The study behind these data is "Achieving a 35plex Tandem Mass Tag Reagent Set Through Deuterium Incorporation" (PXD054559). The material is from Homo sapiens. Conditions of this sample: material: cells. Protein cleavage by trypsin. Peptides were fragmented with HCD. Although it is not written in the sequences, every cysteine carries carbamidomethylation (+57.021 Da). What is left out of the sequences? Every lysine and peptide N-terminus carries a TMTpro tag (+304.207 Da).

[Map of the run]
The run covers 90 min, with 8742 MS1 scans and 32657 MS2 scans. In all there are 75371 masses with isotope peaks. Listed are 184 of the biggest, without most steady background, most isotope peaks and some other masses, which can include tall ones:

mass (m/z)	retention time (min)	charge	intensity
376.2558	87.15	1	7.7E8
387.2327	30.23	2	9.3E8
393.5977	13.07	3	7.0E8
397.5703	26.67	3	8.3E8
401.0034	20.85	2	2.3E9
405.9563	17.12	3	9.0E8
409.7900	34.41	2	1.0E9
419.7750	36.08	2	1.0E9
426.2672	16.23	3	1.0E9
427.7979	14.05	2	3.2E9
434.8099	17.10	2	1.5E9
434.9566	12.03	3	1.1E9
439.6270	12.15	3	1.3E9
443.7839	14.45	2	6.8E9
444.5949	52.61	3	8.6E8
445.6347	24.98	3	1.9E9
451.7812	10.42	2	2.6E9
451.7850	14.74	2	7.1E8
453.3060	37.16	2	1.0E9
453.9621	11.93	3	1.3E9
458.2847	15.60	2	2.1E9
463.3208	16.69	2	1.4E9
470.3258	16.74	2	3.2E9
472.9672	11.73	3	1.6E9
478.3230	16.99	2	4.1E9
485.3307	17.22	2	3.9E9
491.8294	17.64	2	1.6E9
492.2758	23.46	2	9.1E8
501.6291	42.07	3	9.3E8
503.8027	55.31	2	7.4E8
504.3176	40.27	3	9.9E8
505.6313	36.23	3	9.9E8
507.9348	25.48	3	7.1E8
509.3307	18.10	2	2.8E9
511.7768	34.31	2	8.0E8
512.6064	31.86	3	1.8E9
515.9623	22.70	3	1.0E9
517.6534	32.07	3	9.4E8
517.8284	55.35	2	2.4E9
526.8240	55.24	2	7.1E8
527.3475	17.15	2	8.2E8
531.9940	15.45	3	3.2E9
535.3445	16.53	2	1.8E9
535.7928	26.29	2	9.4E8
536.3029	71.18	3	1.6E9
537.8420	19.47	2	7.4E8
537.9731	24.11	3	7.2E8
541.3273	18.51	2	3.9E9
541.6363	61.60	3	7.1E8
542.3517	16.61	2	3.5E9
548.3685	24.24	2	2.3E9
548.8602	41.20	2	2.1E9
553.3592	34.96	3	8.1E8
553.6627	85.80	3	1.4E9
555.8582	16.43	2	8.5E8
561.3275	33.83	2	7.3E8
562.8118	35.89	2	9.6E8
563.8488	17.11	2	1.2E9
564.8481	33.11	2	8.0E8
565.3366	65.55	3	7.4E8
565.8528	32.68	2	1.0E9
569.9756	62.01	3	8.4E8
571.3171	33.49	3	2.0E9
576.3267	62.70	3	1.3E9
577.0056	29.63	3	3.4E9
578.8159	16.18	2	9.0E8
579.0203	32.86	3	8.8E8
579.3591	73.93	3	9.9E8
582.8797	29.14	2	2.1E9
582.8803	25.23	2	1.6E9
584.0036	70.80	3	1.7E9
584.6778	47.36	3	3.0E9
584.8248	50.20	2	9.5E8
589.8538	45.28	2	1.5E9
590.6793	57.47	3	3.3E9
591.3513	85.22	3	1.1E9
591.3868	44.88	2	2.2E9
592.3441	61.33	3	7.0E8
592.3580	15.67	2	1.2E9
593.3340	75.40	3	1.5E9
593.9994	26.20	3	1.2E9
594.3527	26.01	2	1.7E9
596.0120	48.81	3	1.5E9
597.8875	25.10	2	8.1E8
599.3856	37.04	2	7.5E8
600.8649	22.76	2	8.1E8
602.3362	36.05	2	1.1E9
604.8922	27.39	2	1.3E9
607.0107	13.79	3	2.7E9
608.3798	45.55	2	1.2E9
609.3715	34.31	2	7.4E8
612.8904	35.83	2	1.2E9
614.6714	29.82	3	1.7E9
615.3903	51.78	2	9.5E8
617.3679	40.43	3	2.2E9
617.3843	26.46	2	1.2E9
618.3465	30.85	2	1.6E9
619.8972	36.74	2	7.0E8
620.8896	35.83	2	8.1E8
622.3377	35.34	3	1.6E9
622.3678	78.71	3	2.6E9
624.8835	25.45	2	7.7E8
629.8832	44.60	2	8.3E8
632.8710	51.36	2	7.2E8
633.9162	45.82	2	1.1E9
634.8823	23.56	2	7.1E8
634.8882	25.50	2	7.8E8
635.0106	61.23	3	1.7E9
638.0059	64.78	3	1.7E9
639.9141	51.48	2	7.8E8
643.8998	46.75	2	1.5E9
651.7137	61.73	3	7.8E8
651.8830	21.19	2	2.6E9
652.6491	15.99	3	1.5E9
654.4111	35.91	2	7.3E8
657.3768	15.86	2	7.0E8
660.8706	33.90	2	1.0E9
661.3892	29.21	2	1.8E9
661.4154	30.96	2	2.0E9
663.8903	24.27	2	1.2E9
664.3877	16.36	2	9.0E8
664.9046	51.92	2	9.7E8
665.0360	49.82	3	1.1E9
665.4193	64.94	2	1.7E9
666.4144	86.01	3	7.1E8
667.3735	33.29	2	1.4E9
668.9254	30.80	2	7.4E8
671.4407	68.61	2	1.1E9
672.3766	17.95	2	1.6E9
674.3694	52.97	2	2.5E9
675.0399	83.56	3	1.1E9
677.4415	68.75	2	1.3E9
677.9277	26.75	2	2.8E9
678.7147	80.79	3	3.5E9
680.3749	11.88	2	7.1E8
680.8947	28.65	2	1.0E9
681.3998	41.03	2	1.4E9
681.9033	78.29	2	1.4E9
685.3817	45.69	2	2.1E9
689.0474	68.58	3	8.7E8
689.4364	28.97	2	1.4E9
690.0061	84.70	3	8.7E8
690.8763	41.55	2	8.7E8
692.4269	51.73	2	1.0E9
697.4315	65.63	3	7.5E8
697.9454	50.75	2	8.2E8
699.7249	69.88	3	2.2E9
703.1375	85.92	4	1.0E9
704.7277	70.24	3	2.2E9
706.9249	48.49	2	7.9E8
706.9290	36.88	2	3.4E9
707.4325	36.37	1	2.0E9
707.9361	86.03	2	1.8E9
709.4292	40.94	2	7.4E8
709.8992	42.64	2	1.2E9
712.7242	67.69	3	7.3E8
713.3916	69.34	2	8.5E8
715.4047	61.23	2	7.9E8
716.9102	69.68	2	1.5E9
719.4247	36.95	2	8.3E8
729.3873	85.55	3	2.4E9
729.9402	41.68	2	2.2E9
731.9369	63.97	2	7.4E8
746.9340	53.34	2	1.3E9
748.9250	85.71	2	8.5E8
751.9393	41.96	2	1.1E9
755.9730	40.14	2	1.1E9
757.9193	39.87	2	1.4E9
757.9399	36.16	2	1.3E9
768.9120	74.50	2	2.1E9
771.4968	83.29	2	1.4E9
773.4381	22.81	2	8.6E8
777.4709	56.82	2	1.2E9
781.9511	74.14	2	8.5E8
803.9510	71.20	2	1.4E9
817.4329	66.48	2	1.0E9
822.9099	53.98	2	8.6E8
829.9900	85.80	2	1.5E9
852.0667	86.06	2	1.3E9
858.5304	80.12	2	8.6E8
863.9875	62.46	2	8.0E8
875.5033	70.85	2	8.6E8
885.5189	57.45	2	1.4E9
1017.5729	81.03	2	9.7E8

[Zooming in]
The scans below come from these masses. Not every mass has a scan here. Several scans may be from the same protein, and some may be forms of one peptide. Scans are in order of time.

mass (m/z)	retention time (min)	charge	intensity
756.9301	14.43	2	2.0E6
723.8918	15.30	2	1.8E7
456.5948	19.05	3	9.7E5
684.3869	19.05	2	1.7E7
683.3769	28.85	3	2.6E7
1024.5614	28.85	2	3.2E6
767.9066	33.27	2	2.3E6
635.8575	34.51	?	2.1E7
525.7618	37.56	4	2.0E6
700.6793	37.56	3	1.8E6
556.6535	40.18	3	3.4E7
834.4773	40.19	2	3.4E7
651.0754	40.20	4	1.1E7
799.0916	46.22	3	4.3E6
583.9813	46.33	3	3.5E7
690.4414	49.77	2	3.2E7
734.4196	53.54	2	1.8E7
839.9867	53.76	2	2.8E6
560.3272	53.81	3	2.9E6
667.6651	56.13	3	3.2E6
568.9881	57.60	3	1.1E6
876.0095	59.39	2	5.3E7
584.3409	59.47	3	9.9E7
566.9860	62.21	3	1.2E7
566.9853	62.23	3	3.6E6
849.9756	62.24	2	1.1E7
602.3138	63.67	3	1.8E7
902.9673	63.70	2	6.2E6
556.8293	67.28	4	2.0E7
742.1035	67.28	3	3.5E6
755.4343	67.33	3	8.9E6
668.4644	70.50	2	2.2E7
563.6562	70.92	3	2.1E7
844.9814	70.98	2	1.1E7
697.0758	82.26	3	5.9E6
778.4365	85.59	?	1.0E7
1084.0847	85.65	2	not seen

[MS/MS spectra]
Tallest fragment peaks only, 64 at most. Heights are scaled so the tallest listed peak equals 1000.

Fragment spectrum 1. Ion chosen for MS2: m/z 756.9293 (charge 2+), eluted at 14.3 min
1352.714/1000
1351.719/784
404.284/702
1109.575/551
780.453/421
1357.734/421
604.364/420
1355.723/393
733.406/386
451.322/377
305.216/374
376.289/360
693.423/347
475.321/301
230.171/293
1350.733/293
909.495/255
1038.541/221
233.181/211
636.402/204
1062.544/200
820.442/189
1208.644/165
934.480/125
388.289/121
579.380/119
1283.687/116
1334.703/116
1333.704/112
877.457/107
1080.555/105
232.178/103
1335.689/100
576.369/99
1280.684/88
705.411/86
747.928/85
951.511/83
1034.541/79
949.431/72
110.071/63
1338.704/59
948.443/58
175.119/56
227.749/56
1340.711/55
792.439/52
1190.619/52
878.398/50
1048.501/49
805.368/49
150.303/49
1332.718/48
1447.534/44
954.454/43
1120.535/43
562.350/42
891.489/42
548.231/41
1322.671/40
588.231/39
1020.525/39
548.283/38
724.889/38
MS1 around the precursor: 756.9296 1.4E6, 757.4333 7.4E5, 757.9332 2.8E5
Assigned peaks: y1 = 451.322; y2 = 579.380; y3 = 636.402; y4 = 693.423; y5 = 780.453; y6 = 909.495; y7 = 1038.541; y8 = 1109.575; b1 = 404.284; b2 = 475.321; b3 = 604.364; b4 = 733.406; b5 = 820.442; b6 = 877.457; b7 = 934.480; b8 = 1062.544; y2-NH3 = 562.350; y6-H2O = 891.489; y7-H2O = 1020.525; a1 = 376.289; a3 = 576.369; a4 = 705.411; a5 = 792.439; a8 = 1034.541; precursor-H2O 2+ = 747.928; cleaved tag = 305.216
Potential peptides:
1. VAEESGGQK (0.99)
Source protein: Proliferation marker protein Ki-67 (MKI67, P46013)

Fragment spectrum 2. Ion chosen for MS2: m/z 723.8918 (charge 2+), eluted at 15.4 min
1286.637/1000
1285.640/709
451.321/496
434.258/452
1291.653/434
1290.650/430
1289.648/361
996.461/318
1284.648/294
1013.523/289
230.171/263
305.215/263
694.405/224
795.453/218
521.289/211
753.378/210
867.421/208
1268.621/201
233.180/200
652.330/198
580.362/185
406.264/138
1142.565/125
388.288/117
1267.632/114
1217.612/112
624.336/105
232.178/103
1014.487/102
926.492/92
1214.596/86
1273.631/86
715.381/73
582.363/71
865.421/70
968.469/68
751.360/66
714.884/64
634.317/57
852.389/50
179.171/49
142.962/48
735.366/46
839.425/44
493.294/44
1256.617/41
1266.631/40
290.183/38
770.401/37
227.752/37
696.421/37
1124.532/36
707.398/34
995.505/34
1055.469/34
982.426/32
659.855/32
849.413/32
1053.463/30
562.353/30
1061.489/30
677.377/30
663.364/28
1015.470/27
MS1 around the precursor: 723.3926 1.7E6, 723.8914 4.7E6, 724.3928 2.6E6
Assigned peaks: y1 = 451.321; y2 = 580.362; y3 = 694.405; y4 = 795.453; y5 = 926.492; y6 = 1013.523; b1 = 434.258; b2 = 521.289; b3 = 652.330; b4 = 753.378; b5 = 867.421; b6 = 996.461; y2-H2O = 562.353; y3-NH3 = 677.377; b3-H2O = 634.317; b4-H2O = 735.366; b5-H2O = 849.413; a1 = 406.264; a2 = 493.294; a3 = 624.336; a5 = 839.425; a6 = 968.469; precursor-H2O 2+ = 714.884; precursor-NH3 2+ = 715.381; cleaved tag = 305.215
Potential peptides:
1. ESMTNEK (0.99)
Source protein: Proliferation marker protein Ki-67 (MKI67, P46013)

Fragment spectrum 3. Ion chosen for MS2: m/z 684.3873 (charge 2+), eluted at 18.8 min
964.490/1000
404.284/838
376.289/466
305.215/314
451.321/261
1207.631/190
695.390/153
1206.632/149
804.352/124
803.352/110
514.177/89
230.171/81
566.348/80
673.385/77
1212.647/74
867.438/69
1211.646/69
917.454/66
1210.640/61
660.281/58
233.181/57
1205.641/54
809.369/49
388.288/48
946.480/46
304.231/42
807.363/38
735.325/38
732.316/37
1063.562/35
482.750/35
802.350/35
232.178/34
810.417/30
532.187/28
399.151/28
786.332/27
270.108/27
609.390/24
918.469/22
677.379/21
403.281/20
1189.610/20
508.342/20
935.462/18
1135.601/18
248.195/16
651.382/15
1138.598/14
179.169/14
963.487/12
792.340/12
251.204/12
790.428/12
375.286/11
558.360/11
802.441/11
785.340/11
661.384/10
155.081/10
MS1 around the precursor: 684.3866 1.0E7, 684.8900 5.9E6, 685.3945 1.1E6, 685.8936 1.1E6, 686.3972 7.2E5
Assigned peaks: y1 = 451.321; y2 = 566.348; y3 = 695.390; y4 = 810.417; y5 = 867.438; y6 = 964.490; y6 2+ = 482.750; b1 = 404.284; b3 = 558.360; b4 = 673.385; b6 = 917.454; y3-H2O = 677.379; y6-H2O = 946.480; a1 = 376.289; int PG = 155.081; int PGD = 270.108; int PGDE = 399.151; int PGDED = 514.177; cleaved tag = 305.215
Potential peptides:
1. VPGDEDK (0.99)
Source protein: Proliferation marker protein Ki-67 (MKI67, P46013) (or a close relative)

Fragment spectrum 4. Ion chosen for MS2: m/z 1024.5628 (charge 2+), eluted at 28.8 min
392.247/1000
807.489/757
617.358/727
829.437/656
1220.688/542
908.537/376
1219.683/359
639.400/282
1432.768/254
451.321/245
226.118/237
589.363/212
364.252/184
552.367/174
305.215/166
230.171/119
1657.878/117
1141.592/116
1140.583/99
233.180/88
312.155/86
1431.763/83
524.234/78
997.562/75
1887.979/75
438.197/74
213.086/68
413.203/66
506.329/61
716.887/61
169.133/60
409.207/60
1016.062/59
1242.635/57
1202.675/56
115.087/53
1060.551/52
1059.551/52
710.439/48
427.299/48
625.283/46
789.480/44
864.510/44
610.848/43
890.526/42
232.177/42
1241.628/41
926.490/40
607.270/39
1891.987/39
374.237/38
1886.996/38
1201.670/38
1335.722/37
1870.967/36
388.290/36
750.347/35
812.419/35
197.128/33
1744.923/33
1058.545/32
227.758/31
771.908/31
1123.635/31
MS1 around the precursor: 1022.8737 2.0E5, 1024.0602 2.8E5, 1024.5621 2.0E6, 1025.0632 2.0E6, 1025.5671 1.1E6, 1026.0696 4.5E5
Assigned peaks: y1 = 451.321; y2 = 552.367; y3 = 639.400; y4 = 710.439; y5 = 807.489; y6 = 908.537; y9 = 1219.683; y11 = 1431.763; b1 = 392.247; b3 = 617.358; b5 = 829.437; b6 = 926.490; b8 = 1140.583; b9 = 1241.628; y5-H2O = 789.480; y6-H2O = 890.526; y9-H2O = 1201.670; y12-NH3 2+ = 771.908; a1 = 364.252; a3 = 589.363; int PV-CO = 169.133; int PV = 197.128; int PD = 213.086; int PQ = 226.118; int DPV = 312.155; int PDPV = 409.207; int PVDT = 413.203; int PQPD = 438.197; int PDPVD = 524.234; int PDPVDT = 625.283; cleaved tag = 305.215; b8 13C = 1141.592; y9-H2O 13C = 1202.675; b9 13C = 1242.635
Potential peptides:
1. SPQPDPVDTPASTK (0.99)
Source protein: Proliferation marker protein Ki-67 (MKI67, P46013)

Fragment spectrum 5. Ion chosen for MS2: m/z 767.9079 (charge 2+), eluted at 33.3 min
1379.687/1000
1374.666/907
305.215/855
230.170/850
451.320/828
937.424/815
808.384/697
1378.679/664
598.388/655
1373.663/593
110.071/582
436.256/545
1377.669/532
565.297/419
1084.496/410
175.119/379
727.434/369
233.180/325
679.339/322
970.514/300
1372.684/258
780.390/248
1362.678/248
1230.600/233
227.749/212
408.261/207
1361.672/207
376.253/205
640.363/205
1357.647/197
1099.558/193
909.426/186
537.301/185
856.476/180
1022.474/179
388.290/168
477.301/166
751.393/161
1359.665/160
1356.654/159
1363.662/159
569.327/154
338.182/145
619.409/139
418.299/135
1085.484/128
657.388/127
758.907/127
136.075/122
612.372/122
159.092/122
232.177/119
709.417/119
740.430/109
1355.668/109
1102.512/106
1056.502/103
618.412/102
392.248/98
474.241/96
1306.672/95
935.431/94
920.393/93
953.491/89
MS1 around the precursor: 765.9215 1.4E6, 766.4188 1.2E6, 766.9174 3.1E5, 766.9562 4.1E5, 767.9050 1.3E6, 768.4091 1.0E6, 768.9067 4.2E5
Assigned peaks: y1 = 451.320; y2 = 598.388; y3 = 727.434; y4 = 856.476; y5 = 970.514; y6 = 1099.558; b1 = 436.256; b2 = 565.297; b3 = 679.339; b4 = 808.384; b5 = 937.424; b6 = 1084.496; y3-H2O = 709.417; y5-NH3 = 953.491; b5-NH3 = 920.393; a1 = 408.261; a2 = 537.301; a4 = 780.390; a5 = 909.426; a6 = 1056.502; precursor-H2O 2+ = 758.907; cleaved tag = 305.215
Potential peptides:
1. MENEEFK (0.99)
Source protein: Tax1-binding protein 1 (TAX1BP1, Q86VP1)

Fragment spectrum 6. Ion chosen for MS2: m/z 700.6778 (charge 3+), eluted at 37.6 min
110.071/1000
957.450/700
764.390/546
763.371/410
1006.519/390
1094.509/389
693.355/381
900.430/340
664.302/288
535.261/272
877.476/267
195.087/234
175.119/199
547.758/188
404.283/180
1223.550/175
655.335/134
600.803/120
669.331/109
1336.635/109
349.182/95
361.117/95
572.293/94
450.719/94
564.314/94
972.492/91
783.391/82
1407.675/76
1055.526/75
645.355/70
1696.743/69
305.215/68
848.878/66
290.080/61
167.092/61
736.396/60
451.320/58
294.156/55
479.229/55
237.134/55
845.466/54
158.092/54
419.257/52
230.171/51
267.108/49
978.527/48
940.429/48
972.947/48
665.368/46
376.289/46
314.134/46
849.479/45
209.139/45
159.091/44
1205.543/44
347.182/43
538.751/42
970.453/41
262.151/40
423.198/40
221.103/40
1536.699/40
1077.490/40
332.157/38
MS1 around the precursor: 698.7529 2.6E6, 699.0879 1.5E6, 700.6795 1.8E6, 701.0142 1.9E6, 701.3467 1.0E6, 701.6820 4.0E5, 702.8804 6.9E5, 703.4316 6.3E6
Assigned peaks: y1 = 175.119; y2 = 262.151; y3 = 349.182; y4 = 535.261; y5 = 664.302; y6 = 763.371; y7 = 900.430; y7 2+ = 450.719; y8 = 957.450; y8 2+ = 479.229; y9 = 1094.509; y9 2+ = 547.758; y10 = 1223.550; y11 = 1336.635; y12 = 1407.675; y14 = 1696.743; y14 2+ = 848.878; b1 = 404.283; b2 = 564.314; b3 = 693.355; b4 = 764.390; b5 = 877.476; b6 = 1006.519; b7 2+ = 572.293; b8 2+ = 600.803; b9 2+ = 669.331; b11 2+ = 783.391; y1-NH3 = 158.092; y3-NH3 = 332.157; y8-NH3 = 940.429; y9-NH3 = 1077.490; y9-H2O 2+ = 538.751; y10-H2O = 1205.543; a1 = 376.289; a4 = 736.396; a5 = 849.479; a6 = 978.527; int HG-CO = 167.092; int HG = 195.087; int HV-CO = 209.139; int HV = 237.134; int EH = 267.108; int CE = 290.080; int GHV = 294.156; int CEA = 361.117; int GHVE = 423.198; immonium H = 110.071; immonium W = 159.091; cleaved tag = 305.215
Potential peptides:
1. VCEALEHGHVEWSSR (0.99)
Source protein: Prolyl 3-hydroxylase OGFOD1 (OGFOD1, Q8N543)

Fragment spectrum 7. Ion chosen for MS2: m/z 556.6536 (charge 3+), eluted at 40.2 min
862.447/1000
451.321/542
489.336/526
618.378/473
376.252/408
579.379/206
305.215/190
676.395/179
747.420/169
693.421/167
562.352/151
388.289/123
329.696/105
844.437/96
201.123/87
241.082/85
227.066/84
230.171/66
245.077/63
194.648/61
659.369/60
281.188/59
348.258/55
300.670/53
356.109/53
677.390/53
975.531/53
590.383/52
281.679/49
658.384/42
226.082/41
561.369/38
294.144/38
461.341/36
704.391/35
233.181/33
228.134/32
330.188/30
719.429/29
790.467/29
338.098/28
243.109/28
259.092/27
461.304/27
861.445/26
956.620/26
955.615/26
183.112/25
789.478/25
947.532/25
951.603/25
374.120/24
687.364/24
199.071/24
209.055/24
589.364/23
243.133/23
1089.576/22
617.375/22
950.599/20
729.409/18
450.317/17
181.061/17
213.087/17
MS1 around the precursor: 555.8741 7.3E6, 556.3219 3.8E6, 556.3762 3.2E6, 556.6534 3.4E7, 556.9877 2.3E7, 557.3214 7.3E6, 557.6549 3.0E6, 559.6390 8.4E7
Assigned peaks: y1 = 451.321; y2 = 579.379; y3 = 693.421; b1 = 376.252; b2 = 489.336; b3 = 618.378; b4 = 747.420; b5 = 862.447; b6 = 975.531; b7 = 1089.576; y2-H2O = 561.369; y2-NH3 = 562.352; y2-NH3 2+ = 281.679; y3-NH3 = 676.395; y4-NH3 = 789.478; b4-H2O = 729.409; b5-H2O = 844.437; a1 = 348.258; a2 = 461.341; a3 = 590.383; a4 = 719.429; a6 = 947.532; int ED-H2O = 227.066; int LN = 228.134; int EE-H2O = 241.082; int NQ = 243.109; int LE = 243.133; int ED = 245.077; int EE = 259.092; int EED-H2O = 356.109; int EED = 374.120; cleaved tag = 305.215
Potential peptides:
1. ALEEDLNQK (0.99)
Source protein: Serine/threonine-protein kinase 10 (STK10, O94804)

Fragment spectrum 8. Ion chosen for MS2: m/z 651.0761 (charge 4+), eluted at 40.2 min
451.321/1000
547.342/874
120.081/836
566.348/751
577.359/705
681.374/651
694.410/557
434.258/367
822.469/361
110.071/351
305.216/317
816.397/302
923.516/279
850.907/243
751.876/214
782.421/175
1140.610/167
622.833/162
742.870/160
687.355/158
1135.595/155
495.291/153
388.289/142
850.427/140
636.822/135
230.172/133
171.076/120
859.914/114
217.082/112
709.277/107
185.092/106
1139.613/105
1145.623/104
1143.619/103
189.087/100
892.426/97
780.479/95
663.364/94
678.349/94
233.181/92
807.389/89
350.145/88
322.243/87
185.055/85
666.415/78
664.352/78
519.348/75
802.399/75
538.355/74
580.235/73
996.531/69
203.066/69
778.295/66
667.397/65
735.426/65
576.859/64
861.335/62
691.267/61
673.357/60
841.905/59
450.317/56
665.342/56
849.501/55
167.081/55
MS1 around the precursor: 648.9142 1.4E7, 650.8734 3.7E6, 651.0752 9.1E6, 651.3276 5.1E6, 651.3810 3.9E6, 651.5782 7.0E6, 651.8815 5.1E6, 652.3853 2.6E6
Assigned peaks: y1 = 451.321; y2 = 566.348; y3 = 681.374; y4 = 782.421; b1 = 434.258; b2 = 547.342; b3 = 694.410; b4 = 822.469; b5 = 923.516; b7 = 1135.595; b9 2+ = 687.355; b10 2+ = 751.876; b11 2+ = 816.397; b12 2+ = 859.914; y3-H2O = 663.364; y3-NH3 = 664.352; b9-H2O 2+ = 678.349; b10-H2O 2+ = 742.870; b11-H2O 2+ = 807.389; b12-H2O 2+ = 850.907; a2 = 519.348; a3 = 666.415; int ST-H2O = 171.076; int ST = 189.087; int ES = 217.082; int PDH = 350.145; int PDHTE = 580.235; int PDHTEE = 709.277; immonium H = 110.071; immonium F = 120.081; cleaved tag = 305.216
Potential peptides:
1. ELFQTPDHTEESTTDDK (0.99)
Source protein: Proliferation marker protein Ki-67 (MKI67, P46013)

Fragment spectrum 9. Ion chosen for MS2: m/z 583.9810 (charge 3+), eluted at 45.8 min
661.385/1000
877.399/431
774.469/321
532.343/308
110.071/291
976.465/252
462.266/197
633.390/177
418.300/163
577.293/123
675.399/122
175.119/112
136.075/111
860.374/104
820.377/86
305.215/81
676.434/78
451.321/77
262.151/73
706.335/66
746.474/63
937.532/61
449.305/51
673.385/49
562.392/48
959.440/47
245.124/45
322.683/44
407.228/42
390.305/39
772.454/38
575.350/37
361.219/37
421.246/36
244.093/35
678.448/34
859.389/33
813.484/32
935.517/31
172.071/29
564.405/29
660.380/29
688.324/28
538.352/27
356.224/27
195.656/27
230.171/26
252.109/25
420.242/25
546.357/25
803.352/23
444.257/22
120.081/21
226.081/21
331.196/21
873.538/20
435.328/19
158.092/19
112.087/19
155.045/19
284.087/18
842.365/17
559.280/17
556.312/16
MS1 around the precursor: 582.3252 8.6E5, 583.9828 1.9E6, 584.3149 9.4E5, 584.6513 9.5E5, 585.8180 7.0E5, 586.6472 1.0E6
Assigned peaks: y1 = 175.119; y2 = 262.151; y3 = 361.219; y4 = 462.266; y5 = 577.293; y6 = 706.335; y7 = 820.377; y8 = 877.399; y9 = 976.465; b1 = 418.300; b2 = 532.343; b3 = 661.385; b4 = 774.469; b5 = 873.538; y1-NH3 = 158.092; y2-NH3 = 245.124; y4-H2O = 444.257; y5-H2O = 559.280; y6-H2O = 688.324; y7-NH3 = 803.352; y8-H2O = 859.389; y8-NH3 = 860.374; y9-NH3 = 959.440; a1 = 390.305; a3 = 633.390; a4 = 746.474; int GN = 172.071; int NE-H2O = 226.081; int NE = 244.093; immonium R-NH3 = 112.087; cleaved tag = 305.215
Potential peptides:
1. LNEIVGNEDTVSR (0.99)
Source protein: Replication factor C subunit 2 (RFC2, P35250)
Probable co-eluting peptide: IGAEVYHNLK/3 at m/z 584.68, with y1 = 451.321; b3 = 546.357; y2 = 564.405; b4 = 675.399; y3 = 678.448; b6 = 937.532

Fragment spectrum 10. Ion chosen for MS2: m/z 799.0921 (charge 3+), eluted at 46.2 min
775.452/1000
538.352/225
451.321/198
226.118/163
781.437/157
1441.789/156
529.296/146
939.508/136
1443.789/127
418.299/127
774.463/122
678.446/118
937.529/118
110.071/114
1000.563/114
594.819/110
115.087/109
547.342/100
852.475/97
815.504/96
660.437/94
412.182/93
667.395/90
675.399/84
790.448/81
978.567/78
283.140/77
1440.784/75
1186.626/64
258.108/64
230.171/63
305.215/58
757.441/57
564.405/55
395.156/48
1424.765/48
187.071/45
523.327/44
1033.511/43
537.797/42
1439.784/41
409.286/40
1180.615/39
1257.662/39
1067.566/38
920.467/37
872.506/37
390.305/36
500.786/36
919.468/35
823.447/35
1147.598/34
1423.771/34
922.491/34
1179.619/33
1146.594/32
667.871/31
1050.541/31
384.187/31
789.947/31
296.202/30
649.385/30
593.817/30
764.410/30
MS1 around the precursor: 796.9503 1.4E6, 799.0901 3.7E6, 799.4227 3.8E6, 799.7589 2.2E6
Assigned peaks: y1 = 451.321; y2 = 538.352; y3 = 667.395; y4 = 781.437; y5 = 852.475; y6 = 939.508; y7 = 1067.566; b1 = 418.299; b2 = 547.342; b4 = 775.452; b5 = 872.506; b6 = 1000.563; b8 = 1186.626; b9 = 1257.662; y3-H2O = 649.385; y4-NH3 = 764.410; y7-NH3 = 1050.541; b4-H2O = 757.441; a1 = 390.305; int GE = 187.071; int PQ = 226.118; int GEA = 258.108; int PQG = 283.140; int PQGE = 412.182; cleaved tag = 305.215
Potential peptides:
1. IELDPQGEAAQSANESK (0.99)
Source protein: Ligand-dependent corepressor (LCOR, Q96JN0)

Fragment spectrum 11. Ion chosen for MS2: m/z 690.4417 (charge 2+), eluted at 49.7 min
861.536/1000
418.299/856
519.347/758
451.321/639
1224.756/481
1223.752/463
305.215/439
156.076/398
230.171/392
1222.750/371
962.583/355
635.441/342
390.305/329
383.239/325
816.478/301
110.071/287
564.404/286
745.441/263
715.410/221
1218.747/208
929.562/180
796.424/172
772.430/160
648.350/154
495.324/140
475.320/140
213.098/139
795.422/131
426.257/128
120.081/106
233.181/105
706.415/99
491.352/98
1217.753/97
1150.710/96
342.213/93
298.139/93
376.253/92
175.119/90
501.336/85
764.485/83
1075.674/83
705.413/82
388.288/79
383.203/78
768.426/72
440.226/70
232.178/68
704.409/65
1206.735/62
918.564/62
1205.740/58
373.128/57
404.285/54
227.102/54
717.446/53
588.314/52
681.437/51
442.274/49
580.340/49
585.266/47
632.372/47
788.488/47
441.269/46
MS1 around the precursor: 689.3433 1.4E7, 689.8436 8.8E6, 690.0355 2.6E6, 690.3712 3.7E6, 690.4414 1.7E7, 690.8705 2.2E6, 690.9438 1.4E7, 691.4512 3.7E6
Assigned peaks: y1 = 451.321; y2 = 564.404; y3 = 635.441; y4 = 764.485; y5 = 861.536; y6 = 962.583; b1 = 418.299; b2 = 519.347; b4 = 745.441; b5 = 816.478; b6 = 929.562; b2-H2O = 501.336; a1 = 390.305; a2 = 491.352; a4 = 717.446; a5 = 788.488; precursor-H2O 2+ = 681.437; int PE = 227.102; int PEA = 298.139; cleaved tag = 305.215
Potential peptides:
1. LTPEALK (0.99)
Source protein: Arpin (ARPIN, Q7Z6K5)

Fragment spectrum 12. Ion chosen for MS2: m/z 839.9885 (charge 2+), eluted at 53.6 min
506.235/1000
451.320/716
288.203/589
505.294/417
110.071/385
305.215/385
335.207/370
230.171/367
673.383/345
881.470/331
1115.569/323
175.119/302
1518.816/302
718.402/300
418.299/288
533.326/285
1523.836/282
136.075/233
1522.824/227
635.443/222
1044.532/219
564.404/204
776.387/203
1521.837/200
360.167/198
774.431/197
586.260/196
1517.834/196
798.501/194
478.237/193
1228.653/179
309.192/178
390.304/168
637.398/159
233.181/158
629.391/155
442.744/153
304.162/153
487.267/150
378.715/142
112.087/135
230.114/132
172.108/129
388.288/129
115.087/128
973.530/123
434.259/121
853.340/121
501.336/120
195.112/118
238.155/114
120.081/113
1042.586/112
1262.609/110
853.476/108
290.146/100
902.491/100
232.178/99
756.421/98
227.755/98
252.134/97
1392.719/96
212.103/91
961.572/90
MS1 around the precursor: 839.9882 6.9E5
Assigned peaks: y1 = 451.320; y2 = 564.404; y3 = 635.443; y4 = 798.501; y5 = 961.572; b1 = 418.299; b2 = 533.326; b4 = 718.402; b5 = 881.470; b6 = 1044.532; b7 = 1115.569; b8 = 1228.653; a1 = 390.304; a5 = 853.476; immonium Y = 136.075; cleaved tag = 305.215
Potential peptides:
1. LDGQYYAIK (0.99)
Source protein: Eukaryotic translation initiation factor 2-alpha kinase 1 (EIF2AK1, Q9BQI3)

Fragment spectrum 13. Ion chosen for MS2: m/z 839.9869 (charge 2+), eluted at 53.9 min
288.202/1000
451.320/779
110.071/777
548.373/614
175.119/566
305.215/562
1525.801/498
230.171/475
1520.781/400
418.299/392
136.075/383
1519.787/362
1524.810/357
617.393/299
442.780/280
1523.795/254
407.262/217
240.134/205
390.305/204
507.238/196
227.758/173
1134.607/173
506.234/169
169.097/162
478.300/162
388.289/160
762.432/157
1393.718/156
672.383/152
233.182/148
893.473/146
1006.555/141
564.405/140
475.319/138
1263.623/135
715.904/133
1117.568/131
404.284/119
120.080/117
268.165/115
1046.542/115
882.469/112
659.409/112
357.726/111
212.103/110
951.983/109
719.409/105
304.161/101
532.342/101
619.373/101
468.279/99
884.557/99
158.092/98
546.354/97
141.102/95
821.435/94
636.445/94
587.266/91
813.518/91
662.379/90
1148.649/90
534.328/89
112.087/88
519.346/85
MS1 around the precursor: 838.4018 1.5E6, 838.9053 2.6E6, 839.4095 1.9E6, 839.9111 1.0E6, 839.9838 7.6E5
Same precursor as scan 12 and at about the same time. Shared peaks include scan 12's b1, y1 and y2.
Assigned peaks: y1 = 451.320; y2 = 564.405; b1 = 418.299; a1 = 390.305; immonium Y = 136.075; cleaved tag = 305.215
Potential peptides:
1. LDGQYYAIK (0.50)
Source protein: Eukaryotic translation initiation factor 2-alpha kinase 1 (EIF2AK1, Q9BQI3), if the peptide is right

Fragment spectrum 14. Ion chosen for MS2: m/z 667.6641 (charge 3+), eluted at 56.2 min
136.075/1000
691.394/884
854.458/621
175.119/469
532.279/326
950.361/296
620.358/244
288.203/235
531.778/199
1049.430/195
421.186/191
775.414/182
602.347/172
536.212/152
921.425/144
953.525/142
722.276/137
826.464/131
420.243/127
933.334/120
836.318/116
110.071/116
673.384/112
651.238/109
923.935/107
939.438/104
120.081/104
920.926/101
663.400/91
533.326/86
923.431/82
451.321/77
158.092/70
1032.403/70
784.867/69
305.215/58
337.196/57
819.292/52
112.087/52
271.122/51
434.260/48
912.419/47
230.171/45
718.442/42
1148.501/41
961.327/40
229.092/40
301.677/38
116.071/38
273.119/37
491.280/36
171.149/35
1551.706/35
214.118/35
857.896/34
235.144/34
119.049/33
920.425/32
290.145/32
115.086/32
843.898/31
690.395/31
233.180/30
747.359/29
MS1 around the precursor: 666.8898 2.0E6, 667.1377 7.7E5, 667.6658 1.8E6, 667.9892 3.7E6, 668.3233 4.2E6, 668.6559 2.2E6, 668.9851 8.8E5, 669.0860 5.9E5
Assigned peaks: y1 = 175.119; y2 = 288.203; y6 = 775.414; y8 2+ = 531.778; b1 = 434.260; b2 = 491.280; b6 = 939.438; y1-NH3 = 158.092; b6-H2O = 921.425; immonium R-NH3 = 112.087; immonium F = 120.081; cleaved tag = 305.215
Potential peptides:
1. EGFGEDMRPFNELR (0.90)
Source protein: Protein TANC1 (TANC1, Q9C0D5)

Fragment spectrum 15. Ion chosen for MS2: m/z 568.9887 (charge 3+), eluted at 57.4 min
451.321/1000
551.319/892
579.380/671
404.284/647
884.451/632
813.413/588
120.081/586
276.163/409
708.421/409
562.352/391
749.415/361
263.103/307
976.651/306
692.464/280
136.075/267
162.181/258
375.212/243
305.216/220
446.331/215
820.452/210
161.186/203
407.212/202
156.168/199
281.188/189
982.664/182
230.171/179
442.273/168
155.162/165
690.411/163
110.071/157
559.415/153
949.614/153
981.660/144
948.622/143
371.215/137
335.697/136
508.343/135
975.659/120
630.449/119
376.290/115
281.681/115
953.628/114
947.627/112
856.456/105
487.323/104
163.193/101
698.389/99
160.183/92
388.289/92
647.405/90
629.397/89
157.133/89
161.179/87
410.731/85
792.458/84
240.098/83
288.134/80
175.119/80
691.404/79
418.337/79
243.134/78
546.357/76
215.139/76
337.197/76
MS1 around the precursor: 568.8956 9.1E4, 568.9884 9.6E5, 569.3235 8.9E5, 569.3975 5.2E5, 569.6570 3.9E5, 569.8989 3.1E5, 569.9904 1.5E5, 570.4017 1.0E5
Assigned peaks: y1 = 451.321; y2 = 579.380; y3 = 708.421; b1 = 404.284; b2 = 551.319; b3 = 698.389; b4 = 813.413; b5 = 884.451; y2-NH3 = 562.352; y2-NH3 2+ = 281.681; y3-H2O = 690.411; b2-CH4SO = 487.323; b4-CH4SO = 749.415; b5-CH4SO = 820.452; a1 = 376.290; a5 = 856.456; int LE-CO = 215.139; int LE = 243.134; int FD = 263.103; immonium F = 120.081; cleaved tag = 305.216
Potential peptides:
1. VM[Oxidation]FDALEQK (0.99)
Source protein: Ubiquitin carboxyl-terminal hydrolase 47 (USP47, Q96K76)

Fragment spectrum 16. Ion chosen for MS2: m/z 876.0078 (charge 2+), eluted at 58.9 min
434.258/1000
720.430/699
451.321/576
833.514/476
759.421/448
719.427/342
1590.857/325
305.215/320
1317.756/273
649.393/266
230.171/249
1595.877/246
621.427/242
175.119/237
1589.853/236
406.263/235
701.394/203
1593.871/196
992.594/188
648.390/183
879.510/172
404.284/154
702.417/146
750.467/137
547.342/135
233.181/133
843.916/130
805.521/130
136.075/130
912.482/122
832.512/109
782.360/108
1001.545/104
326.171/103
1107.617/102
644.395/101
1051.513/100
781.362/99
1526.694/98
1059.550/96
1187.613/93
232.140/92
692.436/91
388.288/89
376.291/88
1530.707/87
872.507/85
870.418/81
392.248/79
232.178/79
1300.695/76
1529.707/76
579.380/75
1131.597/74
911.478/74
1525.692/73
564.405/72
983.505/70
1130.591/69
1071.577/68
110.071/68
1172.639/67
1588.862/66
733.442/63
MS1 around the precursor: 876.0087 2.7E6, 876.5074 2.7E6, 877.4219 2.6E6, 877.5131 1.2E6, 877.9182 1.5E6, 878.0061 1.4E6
Assigned peaks: y1 = 451.321; y2 = 564.405; y3 = 621.427; y4 = 750.467; y5 = 879.510; y6 = 992.594; y7 = 1107.617; y9 = 1317.756; b1 = 434.258; b3 = 644.395; b4 = 759.421; b5 = 872.507; b6 = 1001.545; b7 = 1130.591; b8 = 1187.613; b9 = 1300.695; y4-NH3 = 733.442; a1 = 406.263; int PID = 326.171; cleaved tag = 305.215; b7 13C = 1131.597
Potential peptides:
1. EPIDIEEGIK (0.99)
Source protein: Succinate--CoA ligase [ADP-forming] subunit beta, mitochondrial (SUCLA2, Q9P2R7)

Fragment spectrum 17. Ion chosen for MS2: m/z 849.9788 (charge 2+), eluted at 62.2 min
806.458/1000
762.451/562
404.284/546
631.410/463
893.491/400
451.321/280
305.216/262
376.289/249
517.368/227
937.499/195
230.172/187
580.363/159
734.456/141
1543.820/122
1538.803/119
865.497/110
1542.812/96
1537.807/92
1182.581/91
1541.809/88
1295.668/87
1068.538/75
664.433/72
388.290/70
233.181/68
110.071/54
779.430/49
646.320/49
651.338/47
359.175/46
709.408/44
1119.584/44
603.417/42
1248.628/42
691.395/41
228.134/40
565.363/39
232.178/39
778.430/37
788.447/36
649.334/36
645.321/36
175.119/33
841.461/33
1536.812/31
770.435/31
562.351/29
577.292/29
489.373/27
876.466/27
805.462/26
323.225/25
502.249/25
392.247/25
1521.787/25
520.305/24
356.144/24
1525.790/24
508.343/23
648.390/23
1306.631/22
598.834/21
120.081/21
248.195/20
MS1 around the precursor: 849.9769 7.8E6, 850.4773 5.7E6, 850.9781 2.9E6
Assigned peaks: y1 = 451.321; y2 = 580.363; y3 = 709.408; y4 = 806.458; y5 = 937.499; y6 = 1068.538; y7 = 1182.581; y8 = 1295.668; b1 = 404.284; b2 = 517.368; b3 = 631.410; b4 = 762.451; b5 = 893.491; b7 = 1119.584; b8 = 1248.628; y2-H2O = 562.351; y3-H2O = 691.395; y4-H2O = 788.447; b5-NH3 = 876.466; a1 = 376.289; a2 = 489.373; a3 = 603.417; a4 = 734.456; a5 = 865.497; precursor-NH3 2+ = 841.461; int LN = 228.134; int PEE = 356.144; int LNM = 359.175; cleaved tag = 305.216
Potential peptides:
1. VLNMMPEEK (0.99)
Source protein: Tudor-interacting repair regulator protein (NUDT16L1, Q9BRJ7)

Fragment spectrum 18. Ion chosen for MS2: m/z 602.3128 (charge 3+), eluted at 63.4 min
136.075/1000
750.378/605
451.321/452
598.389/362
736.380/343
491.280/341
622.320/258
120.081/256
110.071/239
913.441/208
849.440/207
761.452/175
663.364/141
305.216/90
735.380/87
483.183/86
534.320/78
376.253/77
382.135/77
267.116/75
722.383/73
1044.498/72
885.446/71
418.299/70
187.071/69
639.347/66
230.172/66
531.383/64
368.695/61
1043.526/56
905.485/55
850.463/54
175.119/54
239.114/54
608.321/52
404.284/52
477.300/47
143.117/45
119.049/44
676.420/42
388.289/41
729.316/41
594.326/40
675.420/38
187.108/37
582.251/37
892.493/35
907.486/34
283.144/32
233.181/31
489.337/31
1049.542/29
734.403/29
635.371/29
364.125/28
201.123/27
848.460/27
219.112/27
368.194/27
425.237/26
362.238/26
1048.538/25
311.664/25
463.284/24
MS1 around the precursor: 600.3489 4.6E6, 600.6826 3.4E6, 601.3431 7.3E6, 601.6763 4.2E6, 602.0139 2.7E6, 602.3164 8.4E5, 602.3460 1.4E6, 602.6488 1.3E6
Assigned peaks: y1 = 451.321; y2 = 598.389; y3 = 761.452; y4 = 892.493; b1 = 362.238; b2 = 491.280; b3 = 622.320; b4 = 750.378; b5 = 913.441; a2 = 463.284; a3 = 594.326; a4 = 722.383; a5 = 885.446; immonium F = 120.081; immonium Y = 136.075; cleaved tag = 305.216
Potential peptides:
1. GEMQYMYFK (0.99)
Source protein: Ubiquitin carboxyl-terminal hydrolase 47 (USP47, Q96K76)

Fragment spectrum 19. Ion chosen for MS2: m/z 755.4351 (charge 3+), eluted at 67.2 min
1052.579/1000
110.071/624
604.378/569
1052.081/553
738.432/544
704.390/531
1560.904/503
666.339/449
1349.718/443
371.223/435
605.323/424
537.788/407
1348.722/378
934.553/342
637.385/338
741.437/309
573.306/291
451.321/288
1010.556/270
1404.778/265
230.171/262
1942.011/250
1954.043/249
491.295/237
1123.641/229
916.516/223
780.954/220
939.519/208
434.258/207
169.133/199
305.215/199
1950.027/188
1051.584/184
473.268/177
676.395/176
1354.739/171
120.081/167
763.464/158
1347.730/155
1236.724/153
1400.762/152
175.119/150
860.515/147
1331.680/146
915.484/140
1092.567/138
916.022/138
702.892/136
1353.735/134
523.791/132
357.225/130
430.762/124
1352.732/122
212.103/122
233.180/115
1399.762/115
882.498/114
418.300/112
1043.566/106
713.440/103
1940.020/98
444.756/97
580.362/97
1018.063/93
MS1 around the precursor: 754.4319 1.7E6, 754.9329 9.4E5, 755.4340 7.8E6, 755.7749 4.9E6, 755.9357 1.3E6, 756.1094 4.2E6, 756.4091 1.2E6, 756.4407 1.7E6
Assigned peaks: none made
Potential peptides: unassigned

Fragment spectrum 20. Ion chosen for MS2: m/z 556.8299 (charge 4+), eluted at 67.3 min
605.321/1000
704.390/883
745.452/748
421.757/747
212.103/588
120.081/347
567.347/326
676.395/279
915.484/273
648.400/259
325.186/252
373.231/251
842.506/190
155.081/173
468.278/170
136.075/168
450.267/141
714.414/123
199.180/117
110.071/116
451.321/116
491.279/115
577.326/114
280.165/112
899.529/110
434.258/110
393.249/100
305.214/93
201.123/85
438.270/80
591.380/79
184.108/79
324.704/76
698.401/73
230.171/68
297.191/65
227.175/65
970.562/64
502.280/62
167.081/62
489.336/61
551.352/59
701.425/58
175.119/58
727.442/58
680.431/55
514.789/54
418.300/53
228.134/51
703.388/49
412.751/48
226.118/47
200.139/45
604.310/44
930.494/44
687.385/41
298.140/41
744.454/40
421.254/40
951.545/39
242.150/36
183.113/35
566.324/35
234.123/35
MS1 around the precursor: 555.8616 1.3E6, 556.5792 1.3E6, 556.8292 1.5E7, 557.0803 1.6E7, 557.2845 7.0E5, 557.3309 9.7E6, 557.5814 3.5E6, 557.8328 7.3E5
Assigned peaks: y1 = 451.321; y3 = 591.380; y4 = 648.400; y4 2+ = 324.704; y5 = 745.452; y5 2+ = 373.231; y6 = 842.506; y6 2+ = 421.757; y7 = 899.529; y7 2+ = 450.267; y8 = 970.562; b1 = 434.258; b2 = 491.279; b3 = 605.321; b4 = 704.390; b6 = 915.484; y5-H2O = 727.442; y6-H2O 2+ = 412.751; a3 = 577.326; a4 = 676.395; int GP = 155.081; int PN-CO = 184.108; int II-CO = 199.180; int NI-CO = 200.139; int PN = 212.103; int AGP = 226.118; int II = 227.175; int NI = 228.134; int IAG = 242.150; int PNI = 325.186; int PNII = 438.270; int PNIII = 551.352; cleaved tag = 305.214
Potential peptides:
1. EGNVPNIIIAGPPGT[Dehydrated]GK (0.85)
Source protein: Replication factor C subunit 2 (RFC2, P35250)

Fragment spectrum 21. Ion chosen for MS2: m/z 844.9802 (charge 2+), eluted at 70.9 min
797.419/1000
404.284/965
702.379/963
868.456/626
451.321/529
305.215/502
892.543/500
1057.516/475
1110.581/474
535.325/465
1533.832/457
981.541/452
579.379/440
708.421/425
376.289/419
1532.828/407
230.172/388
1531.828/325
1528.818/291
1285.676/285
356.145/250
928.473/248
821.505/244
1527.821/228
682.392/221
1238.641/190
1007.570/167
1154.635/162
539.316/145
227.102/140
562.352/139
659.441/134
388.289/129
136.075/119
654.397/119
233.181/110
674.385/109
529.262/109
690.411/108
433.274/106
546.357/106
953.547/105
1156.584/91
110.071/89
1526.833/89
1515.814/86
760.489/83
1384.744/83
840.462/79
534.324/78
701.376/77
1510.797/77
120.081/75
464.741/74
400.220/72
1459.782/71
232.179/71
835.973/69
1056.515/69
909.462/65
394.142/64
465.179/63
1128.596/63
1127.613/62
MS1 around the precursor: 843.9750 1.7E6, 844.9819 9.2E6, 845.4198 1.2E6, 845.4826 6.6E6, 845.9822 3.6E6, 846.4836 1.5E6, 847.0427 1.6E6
Compared with scan 15, the neutral mass is about 16.00 Da lighter. The peaks in common include scan 15's b1, y1, y2 and y3. Shifted by that mass: that scan's b2 to 535.325, b3 to 682.392, b4 to 797.419, b5 to 868.456.
Assigned peaks: y1 = 451.321; y2 = 579.379; y3 = 708.421; y4 = 821.505; y5 = 892.543; y6 = 1007.570; y7 = 1154.635; y8 = 1285.676; b1 = 404.284; b2 = 535.325; b3 = 682.392; b4 = 797.419; b5 = 868.456; b6 = 981.541; b7 = 1110.581; b8 = 1238.641; y2-NH3 = 562.352; y3-H2O = 690.411; a1 = 376.289; a3 = 654.397; a5 = 840.462; a6 = 953.547; precursor-H2O 2+ = 835.973; int MFD = 394.142; int MFDA = 465.179; immonium F = 120.081; cleaved tag = 305.215
Potential peptides:
1. VMFDALEQK (0.99)
Source protein: Ubiquitin carboxyl-terminal hydrolase 47 (USP47, Q96K76)

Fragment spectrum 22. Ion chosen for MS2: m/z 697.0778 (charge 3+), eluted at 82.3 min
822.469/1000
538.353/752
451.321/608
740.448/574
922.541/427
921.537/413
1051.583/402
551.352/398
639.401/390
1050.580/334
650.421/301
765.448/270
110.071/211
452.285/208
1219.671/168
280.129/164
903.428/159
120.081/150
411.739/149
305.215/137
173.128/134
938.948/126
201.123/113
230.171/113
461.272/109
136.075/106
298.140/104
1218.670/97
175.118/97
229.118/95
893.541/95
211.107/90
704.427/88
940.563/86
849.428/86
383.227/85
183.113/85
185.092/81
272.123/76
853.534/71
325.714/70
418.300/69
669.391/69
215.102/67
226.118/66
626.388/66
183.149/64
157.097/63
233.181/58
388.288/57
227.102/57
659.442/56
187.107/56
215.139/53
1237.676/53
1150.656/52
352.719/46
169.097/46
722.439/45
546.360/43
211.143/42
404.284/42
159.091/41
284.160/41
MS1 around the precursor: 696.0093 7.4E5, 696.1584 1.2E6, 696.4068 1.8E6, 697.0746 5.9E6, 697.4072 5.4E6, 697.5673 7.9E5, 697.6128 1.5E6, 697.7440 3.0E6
Assigned peaks: y1 = 451.321; y2 = 538.353; y3 = 639.401; y4 = 740.448; y5 = 853.534; y6 = 940.563; b1 = 452.285; b2 = 551.352; b3 = 650.421; b4 = 765.448; b5 = 822.469; b6 = 921.537; b7 = 1050.580; y4-H2O = 722.439; y8-H2O = 1150.656; b9-H2O = 1218.670; a6 = 893.541; int GV = 157.097; int VS-H2O = 169.097; int SI-CO = 173.128; int SI-H2O = 183.113; int VS = 187.107; int SI = 201.123; int VE-H2O = 211.107; int VD = 215.102; int IT = 215.139; int VE = 229.118; int VDG = 272.123; immonium F = 120.081; cleaved tag = 305.215; b6 13C = 922.541; b7 13C = 1051.583
Potential peptides:
1. FVVDGVEVSITTSK (0.90)
Source protein: Serine/threonine-protein kinase 10 (STK10, O94804)

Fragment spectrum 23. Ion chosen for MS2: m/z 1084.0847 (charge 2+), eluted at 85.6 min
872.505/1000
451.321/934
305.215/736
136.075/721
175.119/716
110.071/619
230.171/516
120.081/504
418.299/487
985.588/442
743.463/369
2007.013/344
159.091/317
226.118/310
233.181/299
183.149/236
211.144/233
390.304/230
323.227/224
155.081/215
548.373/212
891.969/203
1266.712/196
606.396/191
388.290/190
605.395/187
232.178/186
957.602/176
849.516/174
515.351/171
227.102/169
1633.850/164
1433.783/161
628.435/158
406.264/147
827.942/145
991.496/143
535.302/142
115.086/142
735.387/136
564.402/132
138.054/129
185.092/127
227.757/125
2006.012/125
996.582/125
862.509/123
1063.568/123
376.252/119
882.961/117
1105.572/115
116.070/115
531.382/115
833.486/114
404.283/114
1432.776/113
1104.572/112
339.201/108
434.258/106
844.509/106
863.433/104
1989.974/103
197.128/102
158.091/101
Assigned peaks: y1 = 175.119; y7 = 833.486; y9 = 1063.568; y12 = 1432.776; b1 = 406.264; b2 = 535.302; b4 = 735.387; b5 = 863.433; b6 = 991.496; b7 = 1104.572; y1-NH3 = 158.091; immonium F = 120.081; cleaved tag = 305.215; b7 13C = 1105.572; y12 13C = 1433.783
Potential peptides:
1. TEAEQQITEVFVLAER (0.99)
Source protein: Proliferation marker protein Ki-67 (MKI67, P46013)

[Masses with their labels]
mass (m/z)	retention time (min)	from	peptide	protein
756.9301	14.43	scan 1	VAEESGGQK	MKI67
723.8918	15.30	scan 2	ESMTNEK	MKI67
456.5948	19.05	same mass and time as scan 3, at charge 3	VPGDEDK	MKI67 (or a close relative)
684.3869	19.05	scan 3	VPGDEDK	MKI67 (or a close relative)
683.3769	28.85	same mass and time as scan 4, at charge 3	SPQPDPVDTPASTK	MKI67
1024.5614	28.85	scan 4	SPQPDPVDTPASTK	MKI67
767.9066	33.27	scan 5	MENEEFK	TAX1BP1
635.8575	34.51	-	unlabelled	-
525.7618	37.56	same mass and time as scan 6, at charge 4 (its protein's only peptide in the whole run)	VCEALEHGHVEWSSR	OGFOD1 (rests on one peptide)
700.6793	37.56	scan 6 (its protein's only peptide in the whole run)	VCEALEHGHVEWSSR	OGFOD1 (rests on one peptide)
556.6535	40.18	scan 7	ALEEDLNQK	STK10
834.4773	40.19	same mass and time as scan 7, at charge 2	ALEEDLNQK	STK10
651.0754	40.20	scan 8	ELFQTPDHTEESTTDDK	MKI67
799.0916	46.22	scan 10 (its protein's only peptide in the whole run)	IELDPQGEAAQSANESK	LCOR (rests on one peptide)
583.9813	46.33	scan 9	LNEIVGNEDTVSR	RFC2
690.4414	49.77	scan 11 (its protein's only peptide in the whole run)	LTPEALK	ARPIN (rests on one peptide)
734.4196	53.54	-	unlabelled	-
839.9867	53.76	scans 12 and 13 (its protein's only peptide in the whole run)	LDGQYYAIK	EIF2AK1 (rests on one peptide)
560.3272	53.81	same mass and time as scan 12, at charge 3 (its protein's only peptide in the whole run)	LDGQYYAIK	EIF2AK1 (rests on one peptide)
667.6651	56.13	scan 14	EGFGEDMRPFNELR	TANC1
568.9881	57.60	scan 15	VM[Oxidation]FDALEQK	USP47
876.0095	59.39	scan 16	EPIDIEEGIK	SUCLA2
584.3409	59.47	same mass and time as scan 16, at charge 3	EPIDIEEGIK	SUCLA2
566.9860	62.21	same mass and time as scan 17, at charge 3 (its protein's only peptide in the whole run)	VLNMMPEEK	NUDT16L1 (rests on one peptide)
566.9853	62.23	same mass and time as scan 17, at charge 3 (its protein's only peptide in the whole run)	VLNMMPEEK	NUDT16L1 (rests on one peptide)
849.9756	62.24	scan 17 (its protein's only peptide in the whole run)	VLNMMPEEK	NUDT16L1 (rests on one peptide)
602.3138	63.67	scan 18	GEMQYMYFK	USP47
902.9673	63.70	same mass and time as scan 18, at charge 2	GEMQYMYFK	USP47
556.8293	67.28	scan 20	EGNVPNIIIAGPPGT[Dehydrated]GK	RFC2
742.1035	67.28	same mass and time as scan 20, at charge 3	EGNVPNIIIAGPPGT[Dehydrated]GK	RFC2
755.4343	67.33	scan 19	unlabelled	-
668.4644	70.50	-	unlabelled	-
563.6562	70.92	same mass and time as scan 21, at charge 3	VMFDALEQK	USP47
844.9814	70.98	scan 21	VMFDALEQK	USP47
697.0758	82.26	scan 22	FVVDGVEVSITTSK	STK10
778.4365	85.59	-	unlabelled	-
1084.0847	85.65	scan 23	TEAEQQITEVFVLAER	MKI67

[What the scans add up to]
- Scans 1, 2, 3, 4, 8 and 23: 6 peptides of Proliferation marker protein Ki-67 (MKI67, P46013). These scans cover residues 1725-1731, 2081-2097, 2149-2155, 2344-2357, 3099-3114 and 3169-3177 of its 3256 residues. 1 of the peptides could also come from a close relative.
- Scans 7 and 22: 2 peptides of Serine/threonine-protein kinase 10 (STK10, O94804). These scans cover residues 533-546 and 923-931 of its 968 residues.
- Scans 9 and 20: 2 peptides of Replication factor C subunit 2 (RFC2, P35250). These scans cover residues 47-59 and 66-82 of its 354 residues.
- Scans 15, 18 and 21: 2 peptides of Ubiquitin carboxyl-terminal hydrolase 47 (USP47, Q96K76). These scans cover residues 279-287 and 1027-1035 of its 1375 residues.